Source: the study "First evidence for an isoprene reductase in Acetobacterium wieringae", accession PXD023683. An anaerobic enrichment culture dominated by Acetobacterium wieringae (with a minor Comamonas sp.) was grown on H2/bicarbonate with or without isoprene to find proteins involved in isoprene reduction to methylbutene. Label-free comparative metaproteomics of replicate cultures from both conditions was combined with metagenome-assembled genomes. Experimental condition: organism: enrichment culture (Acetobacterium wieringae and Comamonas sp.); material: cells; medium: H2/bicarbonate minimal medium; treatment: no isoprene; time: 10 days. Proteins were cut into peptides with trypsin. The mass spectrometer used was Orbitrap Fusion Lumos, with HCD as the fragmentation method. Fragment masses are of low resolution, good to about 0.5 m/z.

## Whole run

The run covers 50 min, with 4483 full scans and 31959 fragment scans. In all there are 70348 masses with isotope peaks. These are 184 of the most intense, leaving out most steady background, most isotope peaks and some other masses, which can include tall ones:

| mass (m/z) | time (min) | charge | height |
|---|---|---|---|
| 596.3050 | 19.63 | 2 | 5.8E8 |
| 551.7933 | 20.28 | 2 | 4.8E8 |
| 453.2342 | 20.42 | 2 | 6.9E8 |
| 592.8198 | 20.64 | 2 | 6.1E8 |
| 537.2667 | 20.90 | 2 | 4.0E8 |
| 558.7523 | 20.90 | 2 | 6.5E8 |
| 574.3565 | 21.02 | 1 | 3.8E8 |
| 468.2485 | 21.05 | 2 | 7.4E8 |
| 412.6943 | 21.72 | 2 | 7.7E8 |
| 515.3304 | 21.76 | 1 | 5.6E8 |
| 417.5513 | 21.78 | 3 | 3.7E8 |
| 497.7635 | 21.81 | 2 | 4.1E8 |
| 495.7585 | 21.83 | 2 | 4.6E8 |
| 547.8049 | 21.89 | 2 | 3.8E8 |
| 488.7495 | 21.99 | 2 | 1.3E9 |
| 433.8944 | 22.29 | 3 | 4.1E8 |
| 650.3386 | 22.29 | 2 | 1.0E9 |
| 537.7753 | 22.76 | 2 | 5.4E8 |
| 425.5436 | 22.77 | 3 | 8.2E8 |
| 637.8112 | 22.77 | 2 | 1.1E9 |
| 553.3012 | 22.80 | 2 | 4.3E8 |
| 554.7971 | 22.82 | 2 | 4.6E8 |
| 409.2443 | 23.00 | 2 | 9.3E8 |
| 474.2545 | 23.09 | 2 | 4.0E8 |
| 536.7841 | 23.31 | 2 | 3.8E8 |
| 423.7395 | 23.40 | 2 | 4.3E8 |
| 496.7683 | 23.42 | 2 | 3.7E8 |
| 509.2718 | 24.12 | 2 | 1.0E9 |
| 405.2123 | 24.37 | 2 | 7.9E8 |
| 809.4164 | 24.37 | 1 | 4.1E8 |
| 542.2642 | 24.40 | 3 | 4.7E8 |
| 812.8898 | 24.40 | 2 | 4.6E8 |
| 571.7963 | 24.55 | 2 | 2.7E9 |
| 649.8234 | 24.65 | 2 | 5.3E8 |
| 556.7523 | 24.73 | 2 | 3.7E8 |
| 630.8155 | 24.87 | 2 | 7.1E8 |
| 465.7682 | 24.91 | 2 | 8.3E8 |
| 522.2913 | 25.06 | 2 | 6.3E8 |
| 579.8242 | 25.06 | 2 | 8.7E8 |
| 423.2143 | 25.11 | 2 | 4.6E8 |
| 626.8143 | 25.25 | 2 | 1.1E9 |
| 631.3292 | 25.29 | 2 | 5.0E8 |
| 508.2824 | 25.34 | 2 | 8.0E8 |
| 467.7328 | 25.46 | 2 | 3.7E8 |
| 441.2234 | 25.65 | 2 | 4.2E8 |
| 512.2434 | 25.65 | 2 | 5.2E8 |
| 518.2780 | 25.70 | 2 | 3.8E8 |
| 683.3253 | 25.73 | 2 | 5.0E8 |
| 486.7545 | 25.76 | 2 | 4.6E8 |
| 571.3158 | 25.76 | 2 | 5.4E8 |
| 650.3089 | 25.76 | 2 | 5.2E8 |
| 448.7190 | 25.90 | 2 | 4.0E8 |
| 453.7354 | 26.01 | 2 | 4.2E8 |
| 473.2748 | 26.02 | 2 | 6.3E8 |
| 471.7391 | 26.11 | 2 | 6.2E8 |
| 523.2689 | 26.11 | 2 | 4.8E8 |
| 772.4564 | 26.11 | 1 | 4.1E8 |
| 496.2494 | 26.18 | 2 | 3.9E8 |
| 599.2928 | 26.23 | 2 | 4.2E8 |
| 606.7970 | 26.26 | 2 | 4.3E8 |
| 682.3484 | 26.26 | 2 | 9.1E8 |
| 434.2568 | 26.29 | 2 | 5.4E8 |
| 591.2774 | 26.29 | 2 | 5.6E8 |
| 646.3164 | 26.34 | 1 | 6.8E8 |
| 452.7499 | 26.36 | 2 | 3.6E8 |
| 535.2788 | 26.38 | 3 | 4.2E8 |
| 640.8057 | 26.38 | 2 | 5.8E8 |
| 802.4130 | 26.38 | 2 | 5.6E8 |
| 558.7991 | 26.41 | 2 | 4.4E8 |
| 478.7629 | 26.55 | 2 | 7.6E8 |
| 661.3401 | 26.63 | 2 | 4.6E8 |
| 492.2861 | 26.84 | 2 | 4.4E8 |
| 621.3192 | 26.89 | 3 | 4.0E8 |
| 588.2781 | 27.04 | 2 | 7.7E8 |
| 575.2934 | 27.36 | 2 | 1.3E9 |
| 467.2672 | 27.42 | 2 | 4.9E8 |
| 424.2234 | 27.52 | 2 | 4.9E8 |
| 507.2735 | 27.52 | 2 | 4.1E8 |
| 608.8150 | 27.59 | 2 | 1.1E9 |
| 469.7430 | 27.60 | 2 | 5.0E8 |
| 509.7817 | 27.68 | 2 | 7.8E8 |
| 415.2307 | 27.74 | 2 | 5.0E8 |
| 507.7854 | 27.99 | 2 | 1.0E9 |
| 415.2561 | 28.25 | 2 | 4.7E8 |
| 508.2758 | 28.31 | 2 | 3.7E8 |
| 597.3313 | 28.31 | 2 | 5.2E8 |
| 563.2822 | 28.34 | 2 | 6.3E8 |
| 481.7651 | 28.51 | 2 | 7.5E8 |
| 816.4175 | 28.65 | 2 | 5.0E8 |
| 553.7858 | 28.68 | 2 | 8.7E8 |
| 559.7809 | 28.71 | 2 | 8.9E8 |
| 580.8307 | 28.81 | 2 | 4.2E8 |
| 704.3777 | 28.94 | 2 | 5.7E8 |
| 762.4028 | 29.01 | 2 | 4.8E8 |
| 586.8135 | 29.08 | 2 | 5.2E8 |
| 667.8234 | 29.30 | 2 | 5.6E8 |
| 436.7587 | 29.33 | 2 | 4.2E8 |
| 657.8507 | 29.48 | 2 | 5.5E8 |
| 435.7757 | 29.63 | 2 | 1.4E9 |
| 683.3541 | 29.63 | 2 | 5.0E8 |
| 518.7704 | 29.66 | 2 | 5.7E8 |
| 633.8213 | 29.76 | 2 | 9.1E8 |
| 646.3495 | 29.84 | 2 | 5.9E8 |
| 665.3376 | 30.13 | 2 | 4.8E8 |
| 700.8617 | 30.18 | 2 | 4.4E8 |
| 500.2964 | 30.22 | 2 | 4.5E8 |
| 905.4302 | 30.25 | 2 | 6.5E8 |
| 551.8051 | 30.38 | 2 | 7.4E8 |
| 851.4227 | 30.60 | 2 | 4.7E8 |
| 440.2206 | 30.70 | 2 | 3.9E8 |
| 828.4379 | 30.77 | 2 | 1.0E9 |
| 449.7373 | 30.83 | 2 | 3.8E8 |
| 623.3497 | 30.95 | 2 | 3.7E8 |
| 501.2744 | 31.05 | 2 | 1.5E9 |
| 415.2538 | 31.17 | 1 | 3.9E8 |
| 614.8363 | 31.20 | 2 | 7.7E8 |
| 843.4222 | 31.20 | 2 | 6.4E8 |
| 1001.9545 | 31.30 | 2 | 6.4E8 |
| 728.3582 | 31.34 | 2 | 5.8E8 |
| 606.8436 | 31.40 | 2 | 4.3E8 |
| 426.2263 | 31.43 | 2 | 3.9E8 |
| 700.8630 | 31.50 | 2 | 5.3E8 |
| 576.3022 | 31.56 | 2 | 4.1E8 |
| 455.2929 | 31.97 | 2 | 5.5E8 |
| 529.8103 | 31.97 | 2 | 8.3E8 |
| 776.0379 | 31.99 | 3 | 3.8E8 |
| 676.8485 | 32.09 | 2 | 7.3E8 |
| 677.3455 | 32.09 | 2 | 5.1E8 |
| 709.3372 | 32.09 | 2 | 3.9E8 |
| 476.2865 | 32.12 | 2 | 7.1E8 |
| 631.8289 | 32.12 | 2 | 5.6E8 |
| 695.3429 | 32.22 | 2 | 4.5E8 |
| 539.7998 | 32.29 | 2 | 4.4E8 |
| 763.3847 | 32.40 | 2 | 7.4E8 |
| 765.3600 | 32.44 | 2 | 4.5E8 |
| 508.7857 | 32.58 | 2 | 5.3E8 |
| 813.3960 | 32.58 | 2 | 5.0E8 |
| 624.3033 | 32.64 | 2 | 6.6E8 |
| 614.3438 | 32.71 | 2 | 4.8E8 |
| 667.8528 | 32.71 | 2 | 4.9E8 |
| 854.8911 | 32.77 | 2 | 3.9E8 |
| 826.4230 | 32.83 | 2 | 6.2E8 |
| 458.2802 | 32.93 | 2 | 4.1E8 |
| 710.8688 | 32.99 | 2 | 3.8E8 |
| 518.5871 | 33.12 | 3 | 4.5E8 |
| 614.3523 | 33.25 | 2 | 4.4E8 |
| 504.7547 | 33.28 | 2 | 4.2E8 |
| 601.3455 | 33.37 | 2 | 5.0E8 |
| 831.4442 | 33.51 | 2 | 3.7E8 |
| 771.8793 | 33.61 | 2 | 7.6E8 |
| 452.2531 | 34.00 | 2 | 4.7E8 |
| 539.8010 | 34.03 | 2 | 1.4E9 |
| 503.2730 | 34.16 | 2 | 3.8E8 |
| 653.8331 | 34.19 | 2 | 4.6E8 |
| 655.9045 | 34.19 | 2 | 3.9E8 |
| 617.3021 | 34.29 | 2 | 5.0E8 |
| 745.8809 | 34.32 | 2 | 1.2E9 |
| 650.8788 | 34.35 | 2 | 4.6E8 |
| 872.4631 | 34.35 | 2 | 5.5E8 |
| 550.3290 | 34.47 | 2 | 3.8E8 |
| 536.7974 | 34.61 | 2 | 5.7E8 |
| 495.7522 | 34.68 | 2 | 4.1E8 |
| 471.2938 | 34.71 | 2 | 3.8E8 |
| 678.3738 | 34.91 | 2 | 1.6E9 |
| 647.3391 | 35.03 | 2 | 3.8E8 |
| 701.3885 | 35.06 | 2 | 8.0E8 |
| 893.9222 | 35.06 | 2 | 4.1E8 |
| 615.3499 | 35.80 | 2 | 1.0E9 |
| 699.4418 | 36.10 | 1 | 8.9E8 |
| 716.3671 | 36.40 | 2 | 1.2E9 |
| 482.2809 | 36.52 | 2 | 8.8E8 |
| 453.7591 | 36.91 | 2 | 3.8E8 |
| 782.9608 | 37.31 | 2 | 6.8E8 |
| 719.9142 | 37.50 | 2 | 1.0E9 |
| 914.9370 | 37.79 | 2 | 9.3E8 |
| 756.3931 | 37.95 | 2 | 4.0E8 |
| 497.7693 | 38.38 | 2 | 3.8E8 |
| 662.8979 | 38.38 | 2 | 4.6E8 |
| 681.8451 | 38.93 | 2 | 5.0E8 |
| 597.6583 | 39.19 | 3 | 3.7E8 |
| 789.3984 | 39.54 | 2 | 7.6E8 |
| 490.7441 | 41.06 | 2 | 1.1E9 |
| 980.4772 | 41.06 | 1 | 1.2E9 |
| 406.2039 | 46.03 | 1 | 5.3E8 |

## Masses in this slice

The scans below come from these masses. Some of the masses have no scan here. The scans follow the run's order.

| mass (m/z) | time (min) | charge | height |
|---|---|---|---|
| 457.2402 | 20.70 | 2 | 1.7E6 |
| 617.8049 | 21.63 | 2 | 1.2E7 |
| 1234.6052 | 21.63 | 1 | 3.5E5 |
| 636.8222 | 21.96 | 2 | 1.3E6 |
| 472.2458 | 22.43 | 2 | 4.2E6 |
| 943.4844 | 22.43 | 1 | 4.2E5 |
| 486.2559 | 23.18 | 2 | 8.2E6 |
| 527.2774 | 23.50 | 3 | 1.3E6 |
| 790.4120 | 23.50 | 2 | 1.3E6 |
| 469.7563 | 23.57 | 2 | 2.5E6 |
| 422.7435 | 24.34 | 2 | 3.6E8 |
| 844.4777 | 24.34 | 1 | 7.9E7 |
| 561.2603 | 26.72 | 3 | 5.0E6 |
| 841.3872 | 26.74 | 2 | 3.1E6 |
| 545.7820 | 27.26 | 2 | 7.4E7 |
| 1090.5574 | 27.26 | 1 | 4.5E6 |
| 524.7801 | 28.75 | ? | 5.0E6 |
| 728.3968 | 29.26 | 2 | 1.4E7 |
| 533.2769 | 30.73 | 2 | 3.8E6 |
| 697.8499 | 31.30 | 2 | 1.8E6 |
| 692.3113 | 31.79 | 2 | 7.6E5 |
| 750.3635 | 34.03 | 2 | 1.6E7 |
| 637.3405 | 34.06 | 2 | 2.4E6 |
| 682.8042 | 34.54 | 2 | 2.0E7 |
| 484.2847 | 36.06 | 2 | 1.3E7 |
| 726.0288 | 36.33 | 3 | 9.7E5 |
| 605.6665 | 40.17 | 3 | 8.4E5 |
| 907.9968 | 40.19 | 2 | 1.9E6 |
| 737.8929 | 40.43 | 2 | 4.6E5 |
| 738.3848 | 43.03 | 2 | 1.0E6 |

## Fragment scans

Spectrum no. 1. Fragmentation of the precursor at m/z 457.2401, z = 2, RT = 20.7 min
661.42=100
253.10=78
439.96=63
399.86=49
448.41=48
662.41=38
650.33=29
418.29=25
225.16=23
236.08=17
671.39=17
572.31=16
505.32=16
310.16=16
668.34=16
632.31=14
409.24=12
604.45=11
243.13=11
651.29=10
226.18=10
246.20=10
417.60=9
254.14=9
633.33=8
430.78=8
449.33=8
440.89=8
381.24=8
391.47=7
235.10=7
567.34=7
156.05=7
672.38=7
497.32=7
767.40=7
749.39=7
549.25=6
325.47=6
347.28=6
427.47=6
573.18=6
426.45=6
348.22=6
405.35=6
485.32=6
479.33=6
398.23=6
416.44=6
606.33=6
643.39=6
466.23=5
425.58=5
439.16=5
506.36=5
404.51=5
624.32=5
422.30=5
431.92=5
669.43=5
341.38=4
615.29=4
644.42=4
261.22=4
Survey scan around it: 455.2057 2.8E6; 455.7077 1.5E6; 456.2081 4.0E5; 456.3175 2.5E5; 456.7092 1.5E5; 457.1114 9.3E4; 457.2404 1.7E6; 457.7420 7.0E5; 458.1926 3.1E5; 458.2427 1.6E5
Best candidate: DHGVGTTVK
P(correct): 99%
Marked peaks: 225.16: a2, 235.10: b2-H2O, 236.08: b2-NH3, 246.20: y2, 253.10: b2, 310.16: b3, 347.28: y3, 381.24: a4, 399.86: y8++, 409.24: b4, 466.23: b5, 505.32: y5, 506.36: y5 isotope, 549.25: b6-H2O, 567.34: b6, 604.45: y6, 643.39: y7-H2O, 650.33: b7-H2O, 651.29: b7-H2O isotope, 661.42: y7, 662.41: y7 isotope, 668.34: b7, 669.43: b7 isotope, 749.39: b8-H2O, 767.40: b8

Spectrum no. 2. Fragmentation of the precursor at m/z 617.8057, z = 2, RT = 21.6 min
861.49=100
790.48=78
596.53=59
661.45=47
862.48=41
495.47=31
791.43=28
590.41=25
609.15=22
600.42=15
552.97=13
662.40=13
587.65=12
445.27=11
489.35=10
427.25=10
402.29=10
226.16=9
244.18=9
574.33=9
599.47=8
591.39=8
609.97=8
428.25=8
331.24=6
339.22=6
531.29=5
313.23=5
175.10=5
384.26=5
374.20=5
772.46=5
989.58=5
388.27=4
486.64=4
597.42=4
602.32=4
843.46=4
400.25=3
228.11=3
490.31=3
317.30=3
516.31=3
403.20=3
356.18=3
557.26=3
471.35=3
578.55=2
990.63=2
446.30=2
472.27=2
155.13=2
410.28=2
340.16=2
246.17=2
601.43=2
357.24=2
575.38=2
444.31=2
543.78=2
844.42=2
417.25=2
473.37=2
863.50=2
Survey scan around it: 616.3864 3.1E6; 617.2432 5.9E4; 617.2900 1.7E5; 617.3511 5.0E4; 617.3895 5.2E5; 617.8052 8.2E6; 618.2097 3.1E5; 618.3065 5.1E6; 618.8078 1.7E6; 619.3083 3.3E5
Best candidate: [Carbamyl]-SDKAEATTAAAR
P(correct): 85%
Marked peaks: 175.10: y1, 228.11: b2-H2O, 317.30: y3, 331.24: y7++, 356.18: b3-H2O, 374.20: b3, 388.27: y4, 417.25: a4, 427.25: b4-H2O, 445.27: b4, 446.30: b4 isotope, 471.35: y5-H2O, 489.35: y5, 490.31: y5 isotope, 495.47: y10++ or b10++, 552.97: y11++, 557.26: b5-NH3, 574.33: b5, 575.38: b5 isotope, 590.41: y6, 591.39: y6 isotope, 609.15: precursor-H2O++, 661.45: y7, 662.40: y7 isotope, 772.46: y8-H2O, 790.48: y8, 791.43: y8 isotope, 843.46: y9-H2O, 861.49: y9, 862.48: y9 isotope

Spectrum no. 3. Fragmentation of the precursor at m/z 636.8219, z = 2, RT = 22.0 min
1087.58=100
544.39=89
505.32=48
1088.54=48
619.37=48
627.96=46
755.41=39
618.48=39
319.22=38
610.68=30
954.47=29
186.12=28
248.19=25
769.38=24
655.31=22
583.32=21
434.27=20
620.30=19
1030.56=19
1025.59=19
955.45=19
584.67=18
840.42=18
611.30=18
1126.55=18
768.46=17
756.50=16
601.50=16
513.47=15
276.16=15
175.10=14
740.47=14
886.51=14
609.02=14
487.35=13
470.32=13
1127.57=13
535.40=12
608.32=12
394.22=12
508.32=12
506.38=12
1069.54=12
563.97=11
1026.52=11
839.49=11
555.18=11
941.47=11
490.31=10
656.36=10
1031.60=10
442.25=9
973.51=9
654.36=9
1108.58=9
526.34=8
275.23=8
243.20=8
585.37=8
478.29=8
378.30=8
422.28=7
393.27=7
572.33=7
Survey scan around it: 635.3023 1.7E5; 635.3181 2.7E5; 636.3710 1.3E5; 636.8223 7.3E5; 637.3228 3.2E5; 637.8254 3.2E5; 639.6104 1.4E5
Best candidate: GKGGSMHIADATK
P(correct): 99%
Marked peaks: 186.12: b2, 243.20: b3, 248.19: y2, 319.22: y3, 378.30: y7++, 434.27: y4, 487.35: y9++ or y5-H2O, 490.31: a6, 505.32: y5, 506.38: y5 isotope, 513.47: b11++, 544.39: y11++, 563.97: b12++, 608.32: y12++, 618.48: y6, 627.96: precursor-H2O++, 655.31: b7, 656.36: b7 isotope, 755.41: y7, 756.50: y7 isotope, 768.46: b8, 839.49: b9, 886.51: y8, 954.47: b10, 973.51: y9, 1025.59: b11, 1026.52: b11 isotope, 1030.56: y10, 1031.60: y10 isotope, 1069.54: y11-H2O, 1087.58: y11, 1088.54: y11 isotope, 1108.58: b12-H2O, 1126.55: b12, 1127.57: b12 isotope

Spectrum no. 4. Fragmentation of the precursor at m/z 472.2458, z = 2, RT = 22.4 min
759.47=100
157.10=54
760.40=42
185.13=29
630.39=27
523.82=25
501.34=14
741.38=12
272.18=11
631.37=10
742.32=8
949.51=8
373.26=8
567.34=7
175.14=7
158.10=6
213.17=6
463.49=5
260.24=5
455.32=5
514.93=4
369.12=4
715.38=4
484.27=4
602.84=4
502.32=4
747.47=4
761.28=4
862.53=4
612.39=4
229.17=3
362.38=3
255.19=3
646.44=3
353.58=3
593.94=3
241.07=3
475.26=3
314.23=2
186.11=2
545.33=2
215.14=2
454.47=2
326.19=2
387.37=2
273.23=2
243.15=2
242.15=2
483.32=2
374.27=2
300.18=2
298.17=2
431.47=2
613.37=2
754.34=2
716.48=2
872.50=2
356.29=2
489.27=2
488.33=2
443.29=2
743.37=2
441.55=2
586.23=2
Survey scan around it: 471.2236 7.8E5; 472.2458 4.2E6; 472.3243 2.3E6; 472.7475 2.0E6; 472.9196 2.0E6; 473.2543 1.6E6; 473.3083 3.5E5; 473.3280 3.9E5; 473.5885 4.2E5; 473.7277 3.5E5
Best candidate: AIEEQTPR
P(correct): 99%
Marked peaks: 157.10: a2 or y1-H2O, 175.14: y1, 185.13: b2, 255.19: y2-NH3, 272.18: y2, 314.23: b3, 373.26: y3, 374.27: y3 isotope, 443.29: b4, 484.27: y4-NH3, 501.34: y4, 502.32: y4 isotope, 612.39: y5-H2O, 630.39: y5, 631.37: y5 isotope, 741.38: y6-H2O or a7, 759.47: y6, 760.40: y6 isotope

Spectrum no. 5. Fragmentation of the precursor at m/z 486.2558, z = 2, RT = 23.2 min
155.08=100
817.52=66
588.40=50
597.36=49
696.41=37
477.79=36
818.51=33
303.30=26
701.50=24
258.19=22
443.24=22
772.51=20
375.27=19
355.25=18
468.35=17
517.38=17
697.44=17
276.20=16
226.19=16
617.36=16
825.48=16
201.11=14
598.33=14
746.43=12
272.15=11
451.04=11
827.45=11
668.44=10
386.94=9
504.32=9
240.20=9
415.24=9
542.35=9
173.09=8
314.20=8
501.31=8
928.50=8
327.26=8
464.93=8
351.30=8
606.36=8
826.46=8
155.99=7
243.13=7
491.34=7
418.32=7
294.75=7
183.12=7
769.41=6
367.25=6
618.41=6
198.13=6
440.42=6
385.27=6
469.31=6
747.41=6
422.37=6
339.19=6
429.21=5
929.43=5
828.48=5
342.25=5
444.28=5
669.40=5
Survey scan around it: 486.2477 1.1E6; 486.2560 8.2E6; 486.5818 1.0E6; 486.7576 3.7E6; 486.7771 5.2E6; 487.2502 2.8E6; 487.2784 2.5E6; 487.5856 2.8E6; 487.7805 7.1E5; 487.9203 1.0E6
Best candidate: no peptide assigned

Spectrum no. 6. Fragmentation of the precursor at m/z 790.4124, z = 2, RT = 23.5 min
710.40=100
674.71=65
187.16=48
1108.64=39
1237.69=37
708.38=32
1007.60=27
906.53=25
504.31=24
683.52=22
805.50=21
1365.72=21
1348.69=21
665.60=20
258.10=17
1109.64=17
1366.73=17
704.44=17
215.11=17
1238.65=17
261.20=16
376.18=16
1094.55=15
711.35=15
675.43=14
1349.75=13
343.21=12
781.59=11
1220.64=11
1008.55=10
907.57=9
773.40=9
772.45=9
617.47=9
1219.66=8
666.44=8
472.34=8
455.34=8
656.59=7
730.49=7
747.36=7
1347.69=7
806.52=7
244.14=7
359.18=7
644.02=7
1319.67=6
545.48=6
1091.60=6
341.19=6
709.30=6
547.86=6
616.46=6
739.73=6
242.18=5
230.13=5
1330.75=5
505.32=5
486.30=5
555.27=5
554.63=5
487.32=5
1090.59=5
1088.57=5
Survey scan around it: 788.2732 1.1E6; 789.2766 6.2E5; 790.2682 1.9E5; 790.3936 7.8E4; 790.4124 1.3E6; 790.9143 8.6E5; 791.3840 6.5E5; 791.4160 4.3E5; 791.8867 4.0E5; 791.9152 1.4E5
Best candidate: TIQETTTTSIKDNK
P(correct): 99%
Marked peaks: 187.16: a2, 215.11: b2, 244.14: y2-NH3, 261.20: y2, 343.21: b3, 359.18: y3-NH3, 376.18: y3, 455.34: b4-NH3, 472.34: b4, 486.30: y4-H2O, 504.31: y4, 505.32: y4 isotope, 545.48: a5, 555.27: b5-H2O, 617.47: y5, 683.52: y12++, 704.44: y6, 708.38: b13-H2O++, 747.36: a7, 781.59: precursor-H2O++, 805.50: y7, 806.52: y7 isotope, 906.53: y8, 907.57: y8 isotope, 1007.60: y9, 1008.55: y9 isotope, 1090.59: y10-H2O, 1091.60: y10-NH3, 1108.64: y10, 1109.64: y10 isotope, 1219.66: y11-H2O, 1220.64: y11-NH3, 1237.69: y11, 1238.65: y11 isotope, 1319.67: b12, 1347.69: y12-H2O, 1348.69: y12-NH3, 1349.75: y12-NH3 isotope, 1365.72: y12, 1366.73: y12 isotope

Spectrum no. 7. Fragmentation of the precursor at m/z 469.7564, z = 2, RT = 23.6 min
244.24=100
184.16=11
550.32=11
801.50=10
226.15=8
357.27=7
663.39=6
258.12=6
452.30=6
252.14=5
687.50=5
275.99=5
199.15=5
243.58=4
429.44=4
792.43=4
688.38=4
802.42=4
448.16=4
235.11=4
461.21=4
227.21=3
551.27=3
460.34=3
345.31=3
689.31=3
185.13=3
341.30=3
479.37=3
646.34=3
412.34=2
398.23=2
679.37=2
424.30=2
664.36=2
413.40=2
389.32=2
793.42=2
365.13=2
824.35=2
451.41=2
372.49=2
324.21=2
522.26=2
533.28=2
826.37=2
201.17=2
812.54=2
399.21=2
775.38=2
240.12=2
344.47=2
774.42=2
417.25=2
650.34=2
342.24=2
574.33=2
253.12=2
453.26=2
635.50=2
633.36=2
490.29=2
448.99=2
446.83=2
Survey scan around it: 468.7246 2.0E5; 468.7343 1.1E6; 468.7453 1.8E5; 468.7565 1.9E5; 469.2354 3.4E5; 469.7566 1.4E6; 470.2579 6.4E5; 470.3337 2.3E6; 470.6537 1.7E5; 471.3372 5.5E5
Best candidate: HNLNALEK
P(correct): 99%
Marked peaks: 235.11: b2-NH3, 252.14: b2, 389.32: y3, 460.34: y4, 479.37: b4, 550.32: b5, 551.27: b5 isotope, 646.34: b6-NH3, 663.39: b6, 664.36: b6 isotope, 687.50: y6, 792.43: b7, 793.42: b7 isotope, 801.50: y7, 802.42: y7 isotope

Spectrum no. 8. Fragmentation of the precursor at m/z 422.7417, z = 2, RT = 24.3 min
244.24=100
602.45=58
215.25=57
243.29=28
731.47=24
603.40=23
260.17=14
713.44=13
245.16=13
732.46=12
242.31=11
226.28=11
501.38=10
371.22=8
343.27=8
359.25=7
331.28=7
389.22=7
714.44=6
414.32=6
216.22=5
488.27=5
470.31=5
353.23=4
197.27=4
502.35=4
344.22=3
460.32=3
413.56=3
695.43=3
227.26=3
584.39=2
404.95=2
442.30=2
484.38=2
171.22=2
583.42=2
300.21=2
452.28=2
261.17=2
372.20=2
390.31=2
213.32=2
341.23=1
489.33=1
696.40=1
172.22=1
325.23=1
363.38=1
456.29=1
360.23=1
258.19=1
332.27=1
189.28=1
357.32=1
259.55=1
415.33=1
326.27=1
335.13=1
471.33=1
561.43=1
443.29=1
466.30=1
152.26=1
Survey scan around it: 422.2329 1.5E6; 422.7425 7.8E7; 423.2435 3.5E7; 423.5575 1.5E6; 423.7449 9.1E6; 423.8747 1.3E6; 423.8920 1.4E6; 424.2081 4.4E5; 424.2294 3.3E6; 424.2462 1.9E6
Best candidate: LETSAVPK
P(correct): 98%
Marked peaks: 215.25: a2, 226.28: y2-H2O, 242.31: y5-H2O++, 243.29: b2, 244.24: y2, 343.27: y3, 344.22: b3, 501.38: y5, 502.35: b5, 602.45: y6, 603.40: y6 isotope, 713.44: y7-H2O, 731.47: y7, 732.46: y7 isotope

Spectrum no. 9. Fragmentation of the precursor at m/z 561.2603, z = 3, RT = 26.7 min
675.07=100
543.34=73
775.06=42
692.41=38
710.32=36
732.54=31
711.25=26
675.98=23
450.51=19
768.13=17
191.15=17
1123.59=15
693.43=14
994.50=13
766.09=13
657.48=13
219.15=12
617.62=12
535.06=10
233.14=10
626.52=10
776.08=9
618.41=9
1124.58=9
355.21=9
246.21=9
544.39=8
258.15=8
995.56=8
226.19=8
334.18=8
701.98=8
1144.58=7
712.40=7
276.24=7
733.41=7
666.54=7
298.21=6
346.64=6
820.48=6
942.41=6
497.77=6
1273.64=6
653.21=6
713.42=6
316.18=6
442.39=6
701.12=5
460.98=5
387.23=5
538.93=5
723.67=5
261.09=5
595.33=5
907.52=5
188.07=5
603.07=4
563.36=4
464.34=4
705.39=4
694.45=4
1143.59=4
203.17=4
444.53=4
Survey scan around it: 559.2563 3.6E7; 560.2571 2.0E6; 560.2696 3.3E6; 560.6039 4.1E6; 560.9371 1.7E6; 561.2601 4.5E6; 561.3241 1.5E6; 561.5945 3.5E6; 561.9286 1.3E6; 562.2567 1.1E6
Best candidate: FADPQESSKPMSAMR
P(correct): 99%
Marked peaks: 191.15: a2, 219.15: b2, 298.21: y5++, 316.18: b3-H2O, 334.18: b3, 450.51: y12+++, 464.34: y4, 497.77: y9++, 595.33: y5, 626.52: y11++, 675.07: y12++, 692.41: y6, 693.43: y6 isotope, 732.54: y13++, 768.13: y14++, 820.48: y7, 907.52: y8, 994.50: y9, 995.56: y9 isotope, 1123.59: y10, 1124.58: y10 isotope

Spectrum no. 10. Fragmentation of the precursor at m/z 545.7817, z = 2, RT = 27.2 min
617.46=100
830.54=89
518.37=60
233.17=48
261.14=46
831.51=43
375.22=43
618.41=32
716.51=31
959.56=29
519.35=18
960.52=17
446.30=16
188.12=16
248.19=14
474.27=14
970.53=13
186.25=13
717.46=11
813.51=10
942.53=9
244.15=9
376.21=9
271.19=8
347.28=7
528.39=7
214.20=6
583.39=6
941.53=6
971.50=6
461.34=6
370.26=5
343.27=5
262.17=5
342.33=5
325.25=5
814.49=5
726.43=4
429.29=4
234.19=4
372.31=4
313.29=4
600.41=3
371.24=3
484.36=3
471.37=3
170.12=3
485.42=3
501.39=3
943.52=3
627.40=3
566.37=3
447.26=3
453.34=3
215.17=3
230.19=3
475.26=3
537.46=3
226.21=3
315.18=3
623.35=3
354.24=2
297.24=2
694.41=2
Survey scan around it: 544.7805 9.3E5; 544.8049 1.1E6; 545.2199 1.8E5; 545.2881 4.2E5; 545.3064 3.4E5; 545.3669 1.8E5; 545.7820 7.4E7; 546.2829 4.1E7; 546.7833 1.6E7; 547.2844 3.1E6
Best candidate: MENVVGNVTK
P(correct): 99%
Marked peaks: 230.19: y2-H2O, 233.17: a2, 244.15: b2-NH3, 248.19: y2, 261.14: b2, 375.22: b3, 376.21: b3 isotope, 446.30: a4, 461.34: y4, 474.27: b4, 475.26: b4 isotope, 501.39: y5-NH3, 518.37: y5, 519.35: y5 isotope, 600.41: y6-NH3, 617.46: y6, 618.41: y6 isotope, 716.51: y7, 717.46: y7 isotope, 726.43: b7-H2O, 813.51: y8-NH3, 814.49: y8-NH3 isotope, 830.54: y8, 831.51: y8 isotope, 941.53: y9-H2O, 942.53: y9-NH3, 943.52: y9-NH3 isotope, 959.56: y9, 960.52: y9 isotope

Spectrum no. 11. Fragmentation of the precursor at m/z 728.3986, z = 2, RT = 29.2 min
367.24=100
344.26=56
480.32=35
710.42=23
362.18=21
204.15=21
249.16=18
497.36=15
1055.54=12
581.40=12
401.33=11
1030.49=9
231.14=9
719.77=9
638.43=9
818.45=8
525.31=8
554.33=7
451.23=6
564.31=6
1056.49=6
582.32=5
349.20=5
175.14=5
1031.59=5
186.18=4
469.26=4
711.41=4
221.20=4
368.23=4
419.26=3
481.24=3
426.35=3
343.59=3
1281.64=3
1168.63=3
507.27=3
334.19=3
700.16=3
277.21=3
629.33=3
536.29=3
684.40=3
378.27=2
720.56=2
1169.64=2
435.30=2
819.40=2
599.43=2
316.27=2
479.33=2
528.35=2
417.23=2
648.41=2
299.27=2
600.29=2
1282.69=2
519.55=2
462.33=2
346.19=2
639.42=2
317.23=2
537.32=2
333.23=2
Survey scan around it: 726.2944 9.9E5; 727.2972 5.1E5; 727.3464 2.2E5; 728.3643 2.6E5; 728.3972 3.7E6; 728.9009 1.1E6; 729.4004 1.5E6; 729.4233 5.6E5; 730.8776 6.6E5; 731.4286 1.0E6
Best candidate: VGIRPDSQSDIIR
P(correct): 55%
Marked peaks: 175.14: y1, 401.33: y3, 426.35: b4, 638.43: b6, 639.42: b6 isotope, 818.45: y7, 819.40: y7 isotope, 1030.49: y9, 1031.59: y9 isotope, 1055.54: b10, 1056.49: b10 isotope

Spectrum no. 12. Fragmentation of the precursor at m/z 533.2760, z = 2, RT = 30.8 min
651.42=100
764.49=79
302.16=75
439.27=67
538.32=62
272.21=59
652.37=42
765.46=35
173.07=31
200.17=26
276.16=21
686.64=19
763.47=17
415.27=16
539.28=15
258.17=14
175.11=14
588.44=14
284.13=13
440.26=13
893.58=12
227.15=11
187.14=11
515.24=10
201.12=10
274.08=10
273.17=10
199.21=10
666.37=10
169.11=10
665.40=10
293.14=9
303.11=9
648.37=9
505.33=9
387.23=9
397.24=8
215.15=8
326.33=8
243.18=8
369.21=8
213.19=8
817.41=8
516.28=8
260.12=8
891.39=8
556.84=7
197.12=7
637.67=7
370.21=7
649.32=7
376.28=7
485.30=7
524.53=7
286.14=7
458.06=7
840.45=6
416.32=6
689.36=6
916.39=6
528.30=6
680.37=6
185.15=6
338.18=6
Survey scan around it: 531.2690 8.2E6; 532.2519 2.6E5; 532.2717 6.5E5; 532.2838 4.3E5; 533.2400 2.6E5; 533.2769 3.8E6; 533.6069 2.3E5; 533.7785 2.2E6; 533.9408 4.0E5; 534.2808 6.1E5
Best candidate: DGEILVYEK
P(correct): 99%
Marked peaks: 173.07: b2, 258.17: y2-H2O, 274.08: a3, 276.16: y2, 284.13: b3-H2O, 302.16: b3, 326.33: y5++, 387.23: a4, 397.24: b4-H2O, 415.27: b4, 439.27: y3, 440.26: y3 isotope, 524.53: precursor-H2O++, 528.30: b5, 538.32: y4, 539.28: y4 isotope, 651.42: y5, 652.37: y5 isotope, 764.49: y6, 765.46: y6 isotope, 893.58: y7

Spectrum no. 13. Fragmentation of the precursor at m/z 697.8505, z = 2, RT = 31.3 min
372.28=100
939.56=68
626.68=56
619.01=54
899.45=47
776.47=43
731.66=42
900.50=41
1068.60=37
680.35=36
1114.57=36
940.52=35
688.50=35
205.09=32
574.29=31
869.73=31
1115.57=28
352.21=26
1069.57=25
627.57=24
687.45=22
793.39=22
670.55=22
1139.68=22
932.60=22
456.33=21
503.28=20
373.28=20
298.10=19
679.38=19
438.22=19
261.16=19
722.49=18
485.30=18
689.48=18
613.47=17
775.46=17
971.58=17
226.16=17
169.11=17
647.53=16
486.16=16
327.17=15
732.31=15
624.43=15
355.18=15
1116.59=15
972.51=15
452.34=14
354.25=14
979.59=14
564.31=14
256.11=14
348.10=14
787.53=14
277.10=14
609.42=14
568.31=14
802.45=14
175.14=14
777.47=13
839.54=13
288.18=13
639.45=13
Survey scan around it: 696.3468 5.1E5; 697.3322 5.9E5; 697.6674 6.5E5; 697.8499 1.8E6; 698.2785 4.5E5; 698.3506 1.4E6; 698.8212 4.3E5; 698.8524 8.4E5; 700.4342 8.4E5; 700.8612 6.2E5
Best candidate: TGPAEYYQLPGAK
P(correct): 99%
Marked peaks: 256.11: b3, 327.17: b4, 354.25: y4-H2O, 372.28: y4, 373.28: y4 isotope, 438.22: b5-H2O, 456.33: b5, 485.30: y5, 613.47: y6, 619.01: y11++, 647.53: y12++, 688.50: precursor-H2O++, 776.47: y7, 777.47: y7 isotope, 939.56: y8, 940.52: y8 isotope, 1068.60: y9, 1069.57: y9 isotope, 1139.68: y10

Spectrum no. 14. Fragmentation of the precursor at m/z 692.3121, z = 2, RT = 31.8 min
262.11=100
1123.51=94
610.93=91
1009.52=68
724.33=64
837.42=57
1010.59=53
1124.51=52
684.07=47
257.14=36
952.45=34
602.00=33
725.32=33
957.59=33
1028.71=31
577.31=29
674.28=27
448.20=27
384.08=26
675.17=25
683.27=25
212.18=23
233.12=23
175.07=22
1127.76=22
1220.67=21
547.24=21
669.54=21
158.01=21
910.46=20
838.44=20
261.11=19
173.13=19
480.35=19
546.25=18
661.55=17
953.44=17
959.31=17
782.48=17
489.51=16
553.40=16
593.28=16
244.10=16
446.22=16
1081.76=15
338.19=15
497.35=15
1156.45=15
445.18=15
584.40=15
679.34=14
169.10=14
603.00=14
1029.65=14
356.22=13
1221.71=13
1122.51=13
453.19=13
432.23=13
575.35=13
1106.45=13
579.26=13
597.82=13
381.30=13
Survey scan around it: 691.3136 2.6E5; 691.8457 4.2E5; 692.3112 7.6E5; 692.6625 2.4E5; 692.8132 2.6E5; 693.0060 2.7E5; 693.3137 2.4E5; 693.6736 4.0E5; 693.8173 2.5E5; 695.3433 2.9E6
Best candidate: YPNGDIFEADSR
P(correct): 99%
Marked peaks: 175.07: y1, 233.12: a2, 244.10: y2-H2O or b2-NH3, 261.11: b2, 262.11: y2, 432.23: b4, 448.20: y4, 547.24: b5, 577.31: y5, 610.93: y11++, 683.27: precursor-H2O++, 724.33: y6, 725.32: y6 isotope, 837.42: y7, 838.44: y7 isotope, 952.45: y8, 953.44: y8 isotope, 1009.52: y9, 1010.59: y9 isotope, 1106.45: y10-NH3, 1122.51: b10, 1123.51: y10, 1124.51: y10 isotope, 1220.67: y11, 1221.71: y11 isotope

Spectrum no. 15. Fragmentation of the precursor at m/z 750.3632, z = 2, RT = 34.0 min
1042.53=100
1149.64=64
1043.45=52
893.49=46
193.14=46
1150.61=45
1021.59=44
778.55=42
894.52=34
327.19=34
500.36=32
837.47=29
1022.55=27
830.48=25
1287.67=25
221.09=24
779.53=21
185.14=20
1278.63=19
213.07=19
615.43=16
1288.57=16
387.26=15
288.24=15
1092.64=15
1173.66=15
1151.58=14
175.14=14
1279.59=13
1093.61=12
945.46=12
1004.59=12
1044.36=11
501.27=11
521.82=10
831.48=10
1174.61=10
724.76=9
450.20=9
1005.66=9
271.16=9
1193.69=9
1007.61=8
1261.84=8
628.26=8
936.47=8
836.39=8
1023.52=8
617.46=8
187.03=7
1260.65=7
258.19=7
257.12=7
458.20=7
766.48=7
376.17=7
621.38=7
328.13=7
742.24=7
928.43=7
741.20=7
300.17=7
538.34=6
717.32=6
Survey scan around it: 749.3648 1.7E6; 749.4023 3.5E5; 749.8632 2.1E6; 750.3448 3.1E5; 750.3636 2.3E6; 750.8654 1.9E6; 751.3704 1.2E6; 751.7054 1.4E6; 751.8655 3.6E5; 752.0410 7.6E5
Best candidate: LVNMPDYSIEYR
P(correct): 95%
Marked peaks: 175.14: y1, 185.14: a2, 213.07: b2, 327.19: b3, 450.20: y3-NH3, 458.20: b4, 521.82: y8++, 538.34: b5-NH3, 830.48: y6, 831.48: y6 isotope, 928.43: y7-NH3, 945.46: y7, 1042.53: y8, 1043.45: y8 isotope, 1173.66: y9, 1174.61: y9 isotope, 1287.67: y10, 1288.57: y10 isotope

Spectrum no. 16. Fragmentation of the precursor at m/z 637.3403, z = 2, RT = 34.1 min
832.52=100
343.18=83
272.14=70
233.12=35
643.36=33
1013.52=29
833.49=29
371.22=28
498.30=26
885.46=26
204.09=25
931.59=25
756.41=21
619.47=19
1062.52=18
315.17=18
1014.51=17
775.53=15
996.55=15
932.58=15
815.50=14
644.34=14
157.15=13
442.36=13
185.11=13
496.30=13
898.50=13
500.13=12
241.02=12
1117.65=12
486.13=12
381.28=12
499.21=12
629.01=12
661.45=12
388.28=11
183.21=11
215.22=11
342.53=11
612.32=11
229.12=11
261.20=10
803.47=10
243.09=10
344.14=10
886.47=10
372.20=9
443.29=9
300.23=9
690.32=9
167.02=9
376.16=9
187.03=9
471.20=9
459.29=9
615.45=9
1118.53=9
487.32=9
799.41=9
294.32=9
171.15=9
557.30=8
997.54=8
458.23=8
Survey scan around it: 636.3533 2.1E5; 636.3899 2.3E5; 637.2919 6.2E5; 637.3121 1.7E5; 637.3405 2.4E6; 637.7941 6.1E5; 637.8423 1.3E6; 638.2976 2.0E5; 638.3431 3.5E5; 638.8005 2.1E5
Best candidate: [Carbamyl]-LDAVGNTTAAIGK
P(correct): 90%
Marked peaks: 157.15: b1, 204.09: y2, 272.14: b2, 300.23: y3-NH3, 315.17: a3, 343.18: b3, 388.28: y4, 442.36: b4 or y5-NH3, 459.29: y5, 661.45: y7, 775.53: y8, 815.50: b8, 832.52: y9, 833.49: y9 isotope, 931.59: y10, 932.58: y10 isotope, 1117.65: y12, 1118.53: y12 isotope

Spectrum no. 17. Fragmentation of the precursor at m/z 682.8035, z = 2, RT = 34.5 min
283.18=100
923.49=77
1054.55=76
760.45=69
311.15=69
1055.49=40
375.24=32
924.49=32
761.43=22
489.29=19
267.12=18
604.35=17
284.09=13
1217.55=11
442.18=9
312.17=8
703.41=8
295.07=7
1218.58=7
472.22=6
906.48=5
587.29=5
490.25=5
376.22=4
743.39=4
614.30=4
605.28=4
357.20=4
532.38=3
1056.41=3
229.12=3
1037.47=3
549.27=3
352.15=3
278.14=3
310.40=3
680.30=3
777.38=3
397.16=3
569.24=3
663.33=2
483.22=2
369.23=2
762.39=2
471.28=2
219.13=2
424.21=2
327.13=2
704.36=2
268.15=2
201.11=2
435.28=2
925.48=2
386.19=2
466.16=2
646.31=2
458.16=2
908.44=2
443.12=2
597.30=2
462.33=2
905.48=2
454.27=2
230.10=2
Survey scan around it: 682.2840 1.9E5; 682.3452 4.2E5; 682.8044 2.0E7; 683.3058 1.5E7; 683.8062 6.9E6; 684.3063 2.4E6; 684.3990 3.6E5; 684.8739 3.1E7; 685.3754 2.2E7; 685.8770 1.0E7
Best candidate: FYMYGVDNPMK
P(correct): 99%
Marked peaks: 278.14: y2, 283.18: a2, 311.15: b2, 357.20: y3-H2O, 375.24: y3, 376.22: y3 isotope, 424.21: b3-H2O, 442.18: b3, 443.12: b3 isotope, 471.28: y4-H2O, 472.22: y4-NH3, 489.29: y4, 490.25: y4 isotope, 604.35: y5, 605.28: b4, 703.41: y6, 704.36: y6 isotope, 760.45: y7, 761.43: b6, 762.39: b6 isotope, 905.48: y8-H2O, 906.48: y8-NH3, 923.49: y8, 924.49: y8 isotope, 1037.47: y9-NH3, 1054.55: y9, 1055.49: y9 isotope, 1217.55: y10, 1218.58: b10

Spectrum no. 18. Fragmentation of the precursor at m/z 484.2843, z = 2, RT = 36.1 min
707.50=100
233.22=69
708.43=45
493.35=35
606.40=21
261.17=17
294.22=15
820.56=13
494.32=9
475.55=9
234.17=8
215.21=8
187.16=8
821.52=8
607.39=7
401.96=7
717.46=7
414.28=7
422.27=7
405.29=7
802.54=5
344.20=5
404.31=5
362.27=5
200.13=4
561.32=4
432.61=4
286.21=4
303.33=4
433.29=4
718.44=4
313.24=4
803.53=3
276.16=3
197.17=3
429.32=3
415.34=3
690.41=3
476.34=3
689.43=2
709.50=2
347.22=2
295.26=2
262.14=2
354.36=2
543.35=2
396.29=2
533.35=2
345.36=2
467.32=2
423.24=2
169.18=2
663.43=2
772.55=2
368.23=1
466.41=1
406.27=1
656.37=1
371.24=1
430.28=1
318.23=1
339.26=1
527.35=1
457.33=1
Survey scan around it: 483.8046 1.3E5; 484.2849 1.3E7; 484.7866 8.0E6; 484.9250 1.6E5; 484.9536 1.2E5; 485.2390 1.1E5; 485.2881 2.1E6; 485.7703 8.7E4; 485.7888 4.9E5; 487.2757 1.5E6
Best candidate: FLTIAQFK
P(correct): 99%
Marked peaks: 233.22: a2, 261.17: b2, 294.22: y2, 344.20: b3-H2O, 354.36: y6++, 362.27: b3, 404.31: y3-H2O, 405.29: y3-NH3, 406.27: y3-NH3 isotope, 422.27: y3, 423.24: y3 isotope, 475.55: precursor-H2O++, 493.35: y4, 494.32: y4 isotope, 606.40: y5, 607.39: y5 isotope, 689.43: y6-H2O, 690.41: y6-NH3, 707.50: y6, 708.43: y6 isotope, 802.54: y7-H2O, 820.56: y7, 821.52: b7

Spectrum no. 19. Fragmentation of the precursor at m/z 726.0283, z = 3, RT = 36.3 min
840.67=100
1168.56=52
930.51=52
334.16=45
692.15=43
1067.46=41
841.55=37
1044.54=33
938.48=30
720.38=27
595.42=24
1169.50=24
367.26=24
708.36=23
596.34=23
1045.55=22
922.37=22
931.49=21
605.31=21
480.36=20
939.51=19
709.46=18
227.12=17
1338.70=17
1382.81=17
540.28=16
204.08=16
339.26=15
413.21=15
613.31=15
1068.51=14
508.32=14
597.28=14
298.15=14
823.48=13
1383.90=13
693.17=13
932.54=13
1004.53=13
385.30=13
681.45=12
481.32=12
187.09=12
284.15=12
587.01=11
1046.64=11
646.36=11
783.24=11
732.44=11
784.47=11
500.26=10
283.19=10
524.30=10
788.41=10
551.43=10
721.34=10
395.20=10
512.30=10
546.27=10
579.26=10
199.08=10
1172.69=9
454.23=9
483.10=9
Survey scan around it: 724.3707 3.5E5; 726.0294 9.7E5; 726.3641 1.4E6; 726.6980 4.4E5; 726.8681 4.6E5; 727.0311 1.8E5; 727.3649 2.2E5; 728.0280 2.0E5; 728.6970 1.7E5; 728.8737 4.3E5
Best candidate: ADFYPEAPLKNPIDEAMVR
P(correct): 95%
Marked peaks: 187.09: b2, 334.16: b3, 587.01: y10++, 605.31: y5, 692.15: y12++, 720.38: y6, 721.34: y6 isotope, 840.67: y15++, 930.51: y8, 931.49: y8 isotope, 1004.53: b9, 1044.54: y9, 1045.55: y9 isotope, 1172.69: y10, 1382.81: y12, 1383.90: y12 isotope

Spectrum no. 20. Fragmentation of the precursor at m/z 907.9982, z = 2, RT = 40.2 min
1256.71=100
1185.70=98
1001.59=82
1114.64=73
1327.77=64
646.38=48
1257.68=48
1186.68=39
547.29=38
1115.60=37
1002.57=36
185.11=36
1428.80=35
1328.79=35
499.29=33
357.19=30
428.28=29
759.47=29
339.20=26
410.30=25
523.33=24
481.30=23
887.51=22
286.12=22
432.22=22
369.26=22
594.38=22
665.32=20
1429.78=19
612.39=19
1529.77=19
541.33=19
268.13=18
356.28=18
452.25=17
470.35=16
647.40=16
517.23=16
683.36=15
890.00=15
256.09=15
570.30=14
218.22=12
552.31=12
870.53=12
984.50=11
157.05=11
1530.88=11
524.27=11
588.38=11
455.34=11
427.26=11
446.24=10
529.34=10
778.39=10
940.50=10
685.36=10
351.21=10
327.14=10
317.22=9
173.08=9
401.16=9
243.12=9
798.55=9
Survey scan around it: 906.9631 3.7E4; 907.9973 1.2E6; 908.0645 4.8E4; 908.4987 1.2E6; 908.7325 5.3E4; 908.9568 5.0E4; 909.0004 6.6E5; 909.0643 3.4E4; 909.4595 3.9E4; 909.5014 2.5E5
Best candidate: IATTTAAALNQIVDDVAK
P(correct): 99%
Marked peaks: 157.05: a2, 185.11: b2, 218.22: y2, 268.13: b3-H2O, 286.12: b3, 317.22: y3, 369.26: b4-H2O, 432.22: y4, 470.35: b5-H2O, 529.34: y5-H2O, 541.33: b6-H2O, 547.29: y5, 612.39: b7-H2O, 646.38: y6, 647.40: y6 isotope, 683.36: b8-H2O, 759.47: y7, 870.53: y8-NH3, 887.51: y8, 984.50: y9-NH3, 1001.59: y9, 1002.57: y9 isotope, 1114.64: y10, 1115.60: y10 isotope, 1185.70: y11, 1186.68: y11 isotope, 1256.71: y12, 1257.68: y12 isotope, 1327.77: y13, 1328.79: y13 isotope, 1428.80: y14, 1429.78: y14 isotope, 1529.77: y15, 1530.88: y15 isotope

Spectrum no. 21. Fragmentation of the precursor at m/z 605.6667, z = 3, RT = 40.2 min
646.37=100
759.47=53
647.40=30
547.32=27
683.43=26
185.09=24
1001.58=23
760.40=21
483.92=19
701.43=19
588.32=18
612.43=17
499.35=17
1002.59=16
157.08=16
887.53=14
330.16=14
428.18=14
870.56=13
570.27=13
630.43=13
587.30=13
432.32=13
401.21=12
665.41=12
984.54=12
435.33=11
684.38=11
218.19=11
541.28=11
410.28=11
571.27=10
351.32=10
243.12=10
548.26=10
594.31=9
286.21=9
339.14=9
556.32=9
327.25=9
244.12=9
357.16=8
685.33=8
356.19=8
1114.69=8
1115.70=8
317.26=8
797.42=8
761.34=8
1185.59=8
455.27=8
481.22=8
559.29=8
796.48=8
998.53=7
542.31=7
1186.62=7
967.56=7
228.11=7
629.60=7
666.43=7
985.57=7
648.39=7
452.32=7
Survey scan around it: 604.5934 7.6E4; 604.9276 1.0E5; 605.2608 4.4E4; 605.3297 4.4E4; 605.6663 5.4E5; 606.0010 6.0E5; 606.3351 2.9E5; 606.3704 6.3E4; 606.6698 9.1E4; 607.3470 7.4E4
Same neutral mass as scan 20, in a different charge state and at about the same time. Recurring here: that scan's y4, y5, y6, y7, y8, y9, y10 and y11.
Best candidate: IATTTAAALNQIVDDVAK
P(correct): 99%
Marked peaks: 157.08: a2, 185.09: b2, 218.19: y2, 286.21: b3, 317.26: y3, 432.32: y4, 541.28: b6-H2O, 547.32: y5, 548.26: y5 isotope, 559.29: b6, 612.43: b7-H2O, 630.43: b7, 646.37: y6, 647.40: y6 isotope, 683.43: b8-H2O or b14-H2O++, 701.43: b8, 759.47: y7, 760.40: y7 isotope, 796.48: b9-H2O, 887.53: y8, 984.54: y9-NH3, 985.57: y9-NH3 isotope, 1001.58: y9, 1002.59: y9 isotope, 1114.69: y10, 1185.59: y11, 1186.62: y11 isotope

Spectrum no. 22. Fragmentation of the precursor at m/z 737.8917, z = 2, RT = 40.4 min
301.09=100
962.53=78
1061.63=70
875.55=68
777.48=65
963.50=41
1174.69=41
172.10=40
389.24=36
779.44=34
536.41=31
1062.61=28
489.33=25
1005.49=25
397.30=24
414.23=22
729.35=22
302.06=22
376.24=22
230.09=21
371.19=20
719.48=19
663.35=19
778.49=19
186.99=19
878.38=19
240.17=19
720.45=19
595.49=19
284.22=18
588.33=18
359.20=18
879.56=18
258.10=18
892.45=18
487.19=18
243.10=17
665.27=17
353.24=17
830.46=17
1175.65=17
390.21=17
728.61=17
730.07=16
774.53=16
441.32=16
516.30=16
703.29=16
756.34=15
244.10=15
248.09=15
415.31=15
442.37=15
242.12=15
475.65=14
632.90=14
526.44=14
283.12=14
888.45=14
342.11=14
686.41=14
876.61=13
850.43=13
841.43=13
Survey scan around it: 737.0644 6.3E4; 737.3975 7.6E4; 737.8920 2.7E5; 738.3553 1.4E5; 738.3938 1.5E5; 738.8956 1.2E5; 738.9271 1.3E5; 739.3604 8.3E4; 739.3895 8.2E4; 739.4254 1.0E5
Best candidate: NGEIVSPLEFIEK
P(correct): 99%
Marked peaks: 172.10: b2, 283.12: b3-H2O, 301.09: b3, 389.24: y3, 414.23: b4, 536.41: y4, 665.27: y5, 778.49: y6, 875.55: y7, 876.61: y7 isotope, 962.53: y8, 963.50: y8 isotope, 1061.63: y9, 1062.61: y9 isotope, 1174.69: y10, 1175.65: y10 isotope

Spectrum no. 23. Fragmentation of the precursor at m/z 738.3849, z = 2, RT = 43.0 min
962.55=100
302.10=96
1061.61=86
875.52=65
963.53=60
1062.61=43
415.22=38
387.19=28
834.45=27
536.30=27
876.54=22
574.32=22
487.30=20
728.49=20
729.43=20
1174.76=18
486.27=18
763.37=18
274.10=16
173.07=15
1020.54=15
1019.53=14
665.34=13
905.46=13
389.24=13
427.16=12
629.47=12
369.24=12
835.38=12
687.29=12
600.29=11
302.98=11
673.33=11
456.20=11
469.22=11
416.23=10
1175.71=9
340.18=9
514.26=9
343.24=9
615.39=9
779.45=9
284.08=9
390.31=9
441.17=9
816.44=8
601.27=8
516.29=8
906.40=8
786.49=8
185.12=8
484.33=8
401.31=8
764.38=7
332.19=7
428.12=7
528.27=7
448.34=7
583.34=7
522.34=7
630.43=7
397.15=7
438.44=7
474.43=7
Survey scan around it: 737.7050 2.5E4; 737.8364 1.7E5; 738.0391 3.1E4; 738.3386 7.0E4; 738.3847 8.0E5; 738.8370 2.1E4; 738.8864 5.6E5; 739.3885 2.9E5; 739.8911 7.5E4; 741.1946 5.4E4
Relative to scan 22, this peptide measures about 0.99 Da heavier. The peaks in common include scan 22's y3, y4, y5, y7, y8, y9 and y10.
Best candidate: N[Deamidated]GEIVSPLEFIEK
P(correct): 98%
Marked peaks: 173.07: b2, 274.10: a3, 284.08: b3-H2O, 302.10: b3, 387.19: a4, 389.24: y3, 397.15: b4-H2O, 415.22: b4, 416.23: b4 isotope, 438.44: y7++, 486.27: a5, 514.26: b5, 522.34: y9-H2O++, 536.30: y4, 583.34: b6-H2O, 665.34: y5, 875.52: y7, 876.54: y7 isotope, 962.55: y8, 963.53: y8 isotope, 1061.61: y9, 1062.61: y9 isotope, 1174.76: y10, 1175.71: y10 isotope

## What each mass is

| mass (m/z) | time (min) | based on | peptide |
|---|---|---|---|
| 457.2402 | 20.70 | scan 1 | DHGVGTTVK |
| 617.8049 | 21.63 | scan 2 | [Carbamyl]-SDKAEATTAAAR |
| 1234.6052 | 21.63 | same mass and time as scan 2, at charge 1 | [Carbamyl]-SDKAEATTAAAR |
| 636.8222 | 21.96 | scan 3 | GKGGSMHIADATK |
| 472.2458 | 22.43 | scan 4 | AIEEQTPR |
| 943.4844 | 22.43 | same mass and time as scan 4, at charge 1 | AIEEQTPR |
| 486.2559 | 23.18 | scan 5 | unknown |
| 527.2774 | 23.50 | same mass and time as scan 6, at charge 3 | TIQETTTTSIKDNK |
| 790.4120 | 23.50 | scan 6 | TIQETTTTSIKDNK |
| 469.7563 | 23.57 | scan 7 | HNLNALEK |
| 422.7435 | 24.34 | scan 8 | LETSAVPK |
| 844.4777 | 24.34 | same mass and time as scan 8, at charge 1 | LETSAVPK |
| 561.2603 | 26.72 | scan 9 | FADPQESSKPMSAMR |
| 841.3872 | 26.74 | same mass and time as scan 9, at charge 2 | FADPQESSKPMSAMR |
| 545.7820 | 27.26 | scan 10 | MENVVGNVTK |
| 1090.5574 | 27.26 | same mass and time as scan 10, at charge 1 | MENVVGNVTK |
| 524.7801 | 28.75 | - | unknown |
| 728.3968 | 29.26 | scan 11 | VGIRPDSQSDIIR (uncertain) |
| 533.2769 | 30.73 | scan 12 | DGEILVYEK |
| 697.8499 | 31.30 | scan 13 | TGPAEYYQLPGAK |
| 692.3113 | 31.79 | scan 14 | YPNGDIFEADSR |
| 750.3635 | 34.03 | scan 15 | LVNMPDYSIEYR |
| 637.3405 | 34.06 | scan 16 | [Carbamyl]-LDAVGNTTAAIGK |
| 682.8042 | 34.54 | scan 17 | FYMYGVDNPMK |
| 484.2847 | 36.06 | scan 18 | FLTIAQFK |
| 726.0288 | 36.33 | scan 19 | ADFYPEAPLKNPIDEAMVR |
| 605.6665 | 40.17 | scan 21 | IATTTAAALNQIVDDVAK |
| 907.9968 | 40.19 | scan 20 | IATTTAAALNQIVDDVAK |
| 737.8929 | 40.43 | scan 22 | NGEIVSPLEFIEK |
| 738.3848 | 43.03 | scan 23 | N[Deamidated]GEIVSPLEFIEK |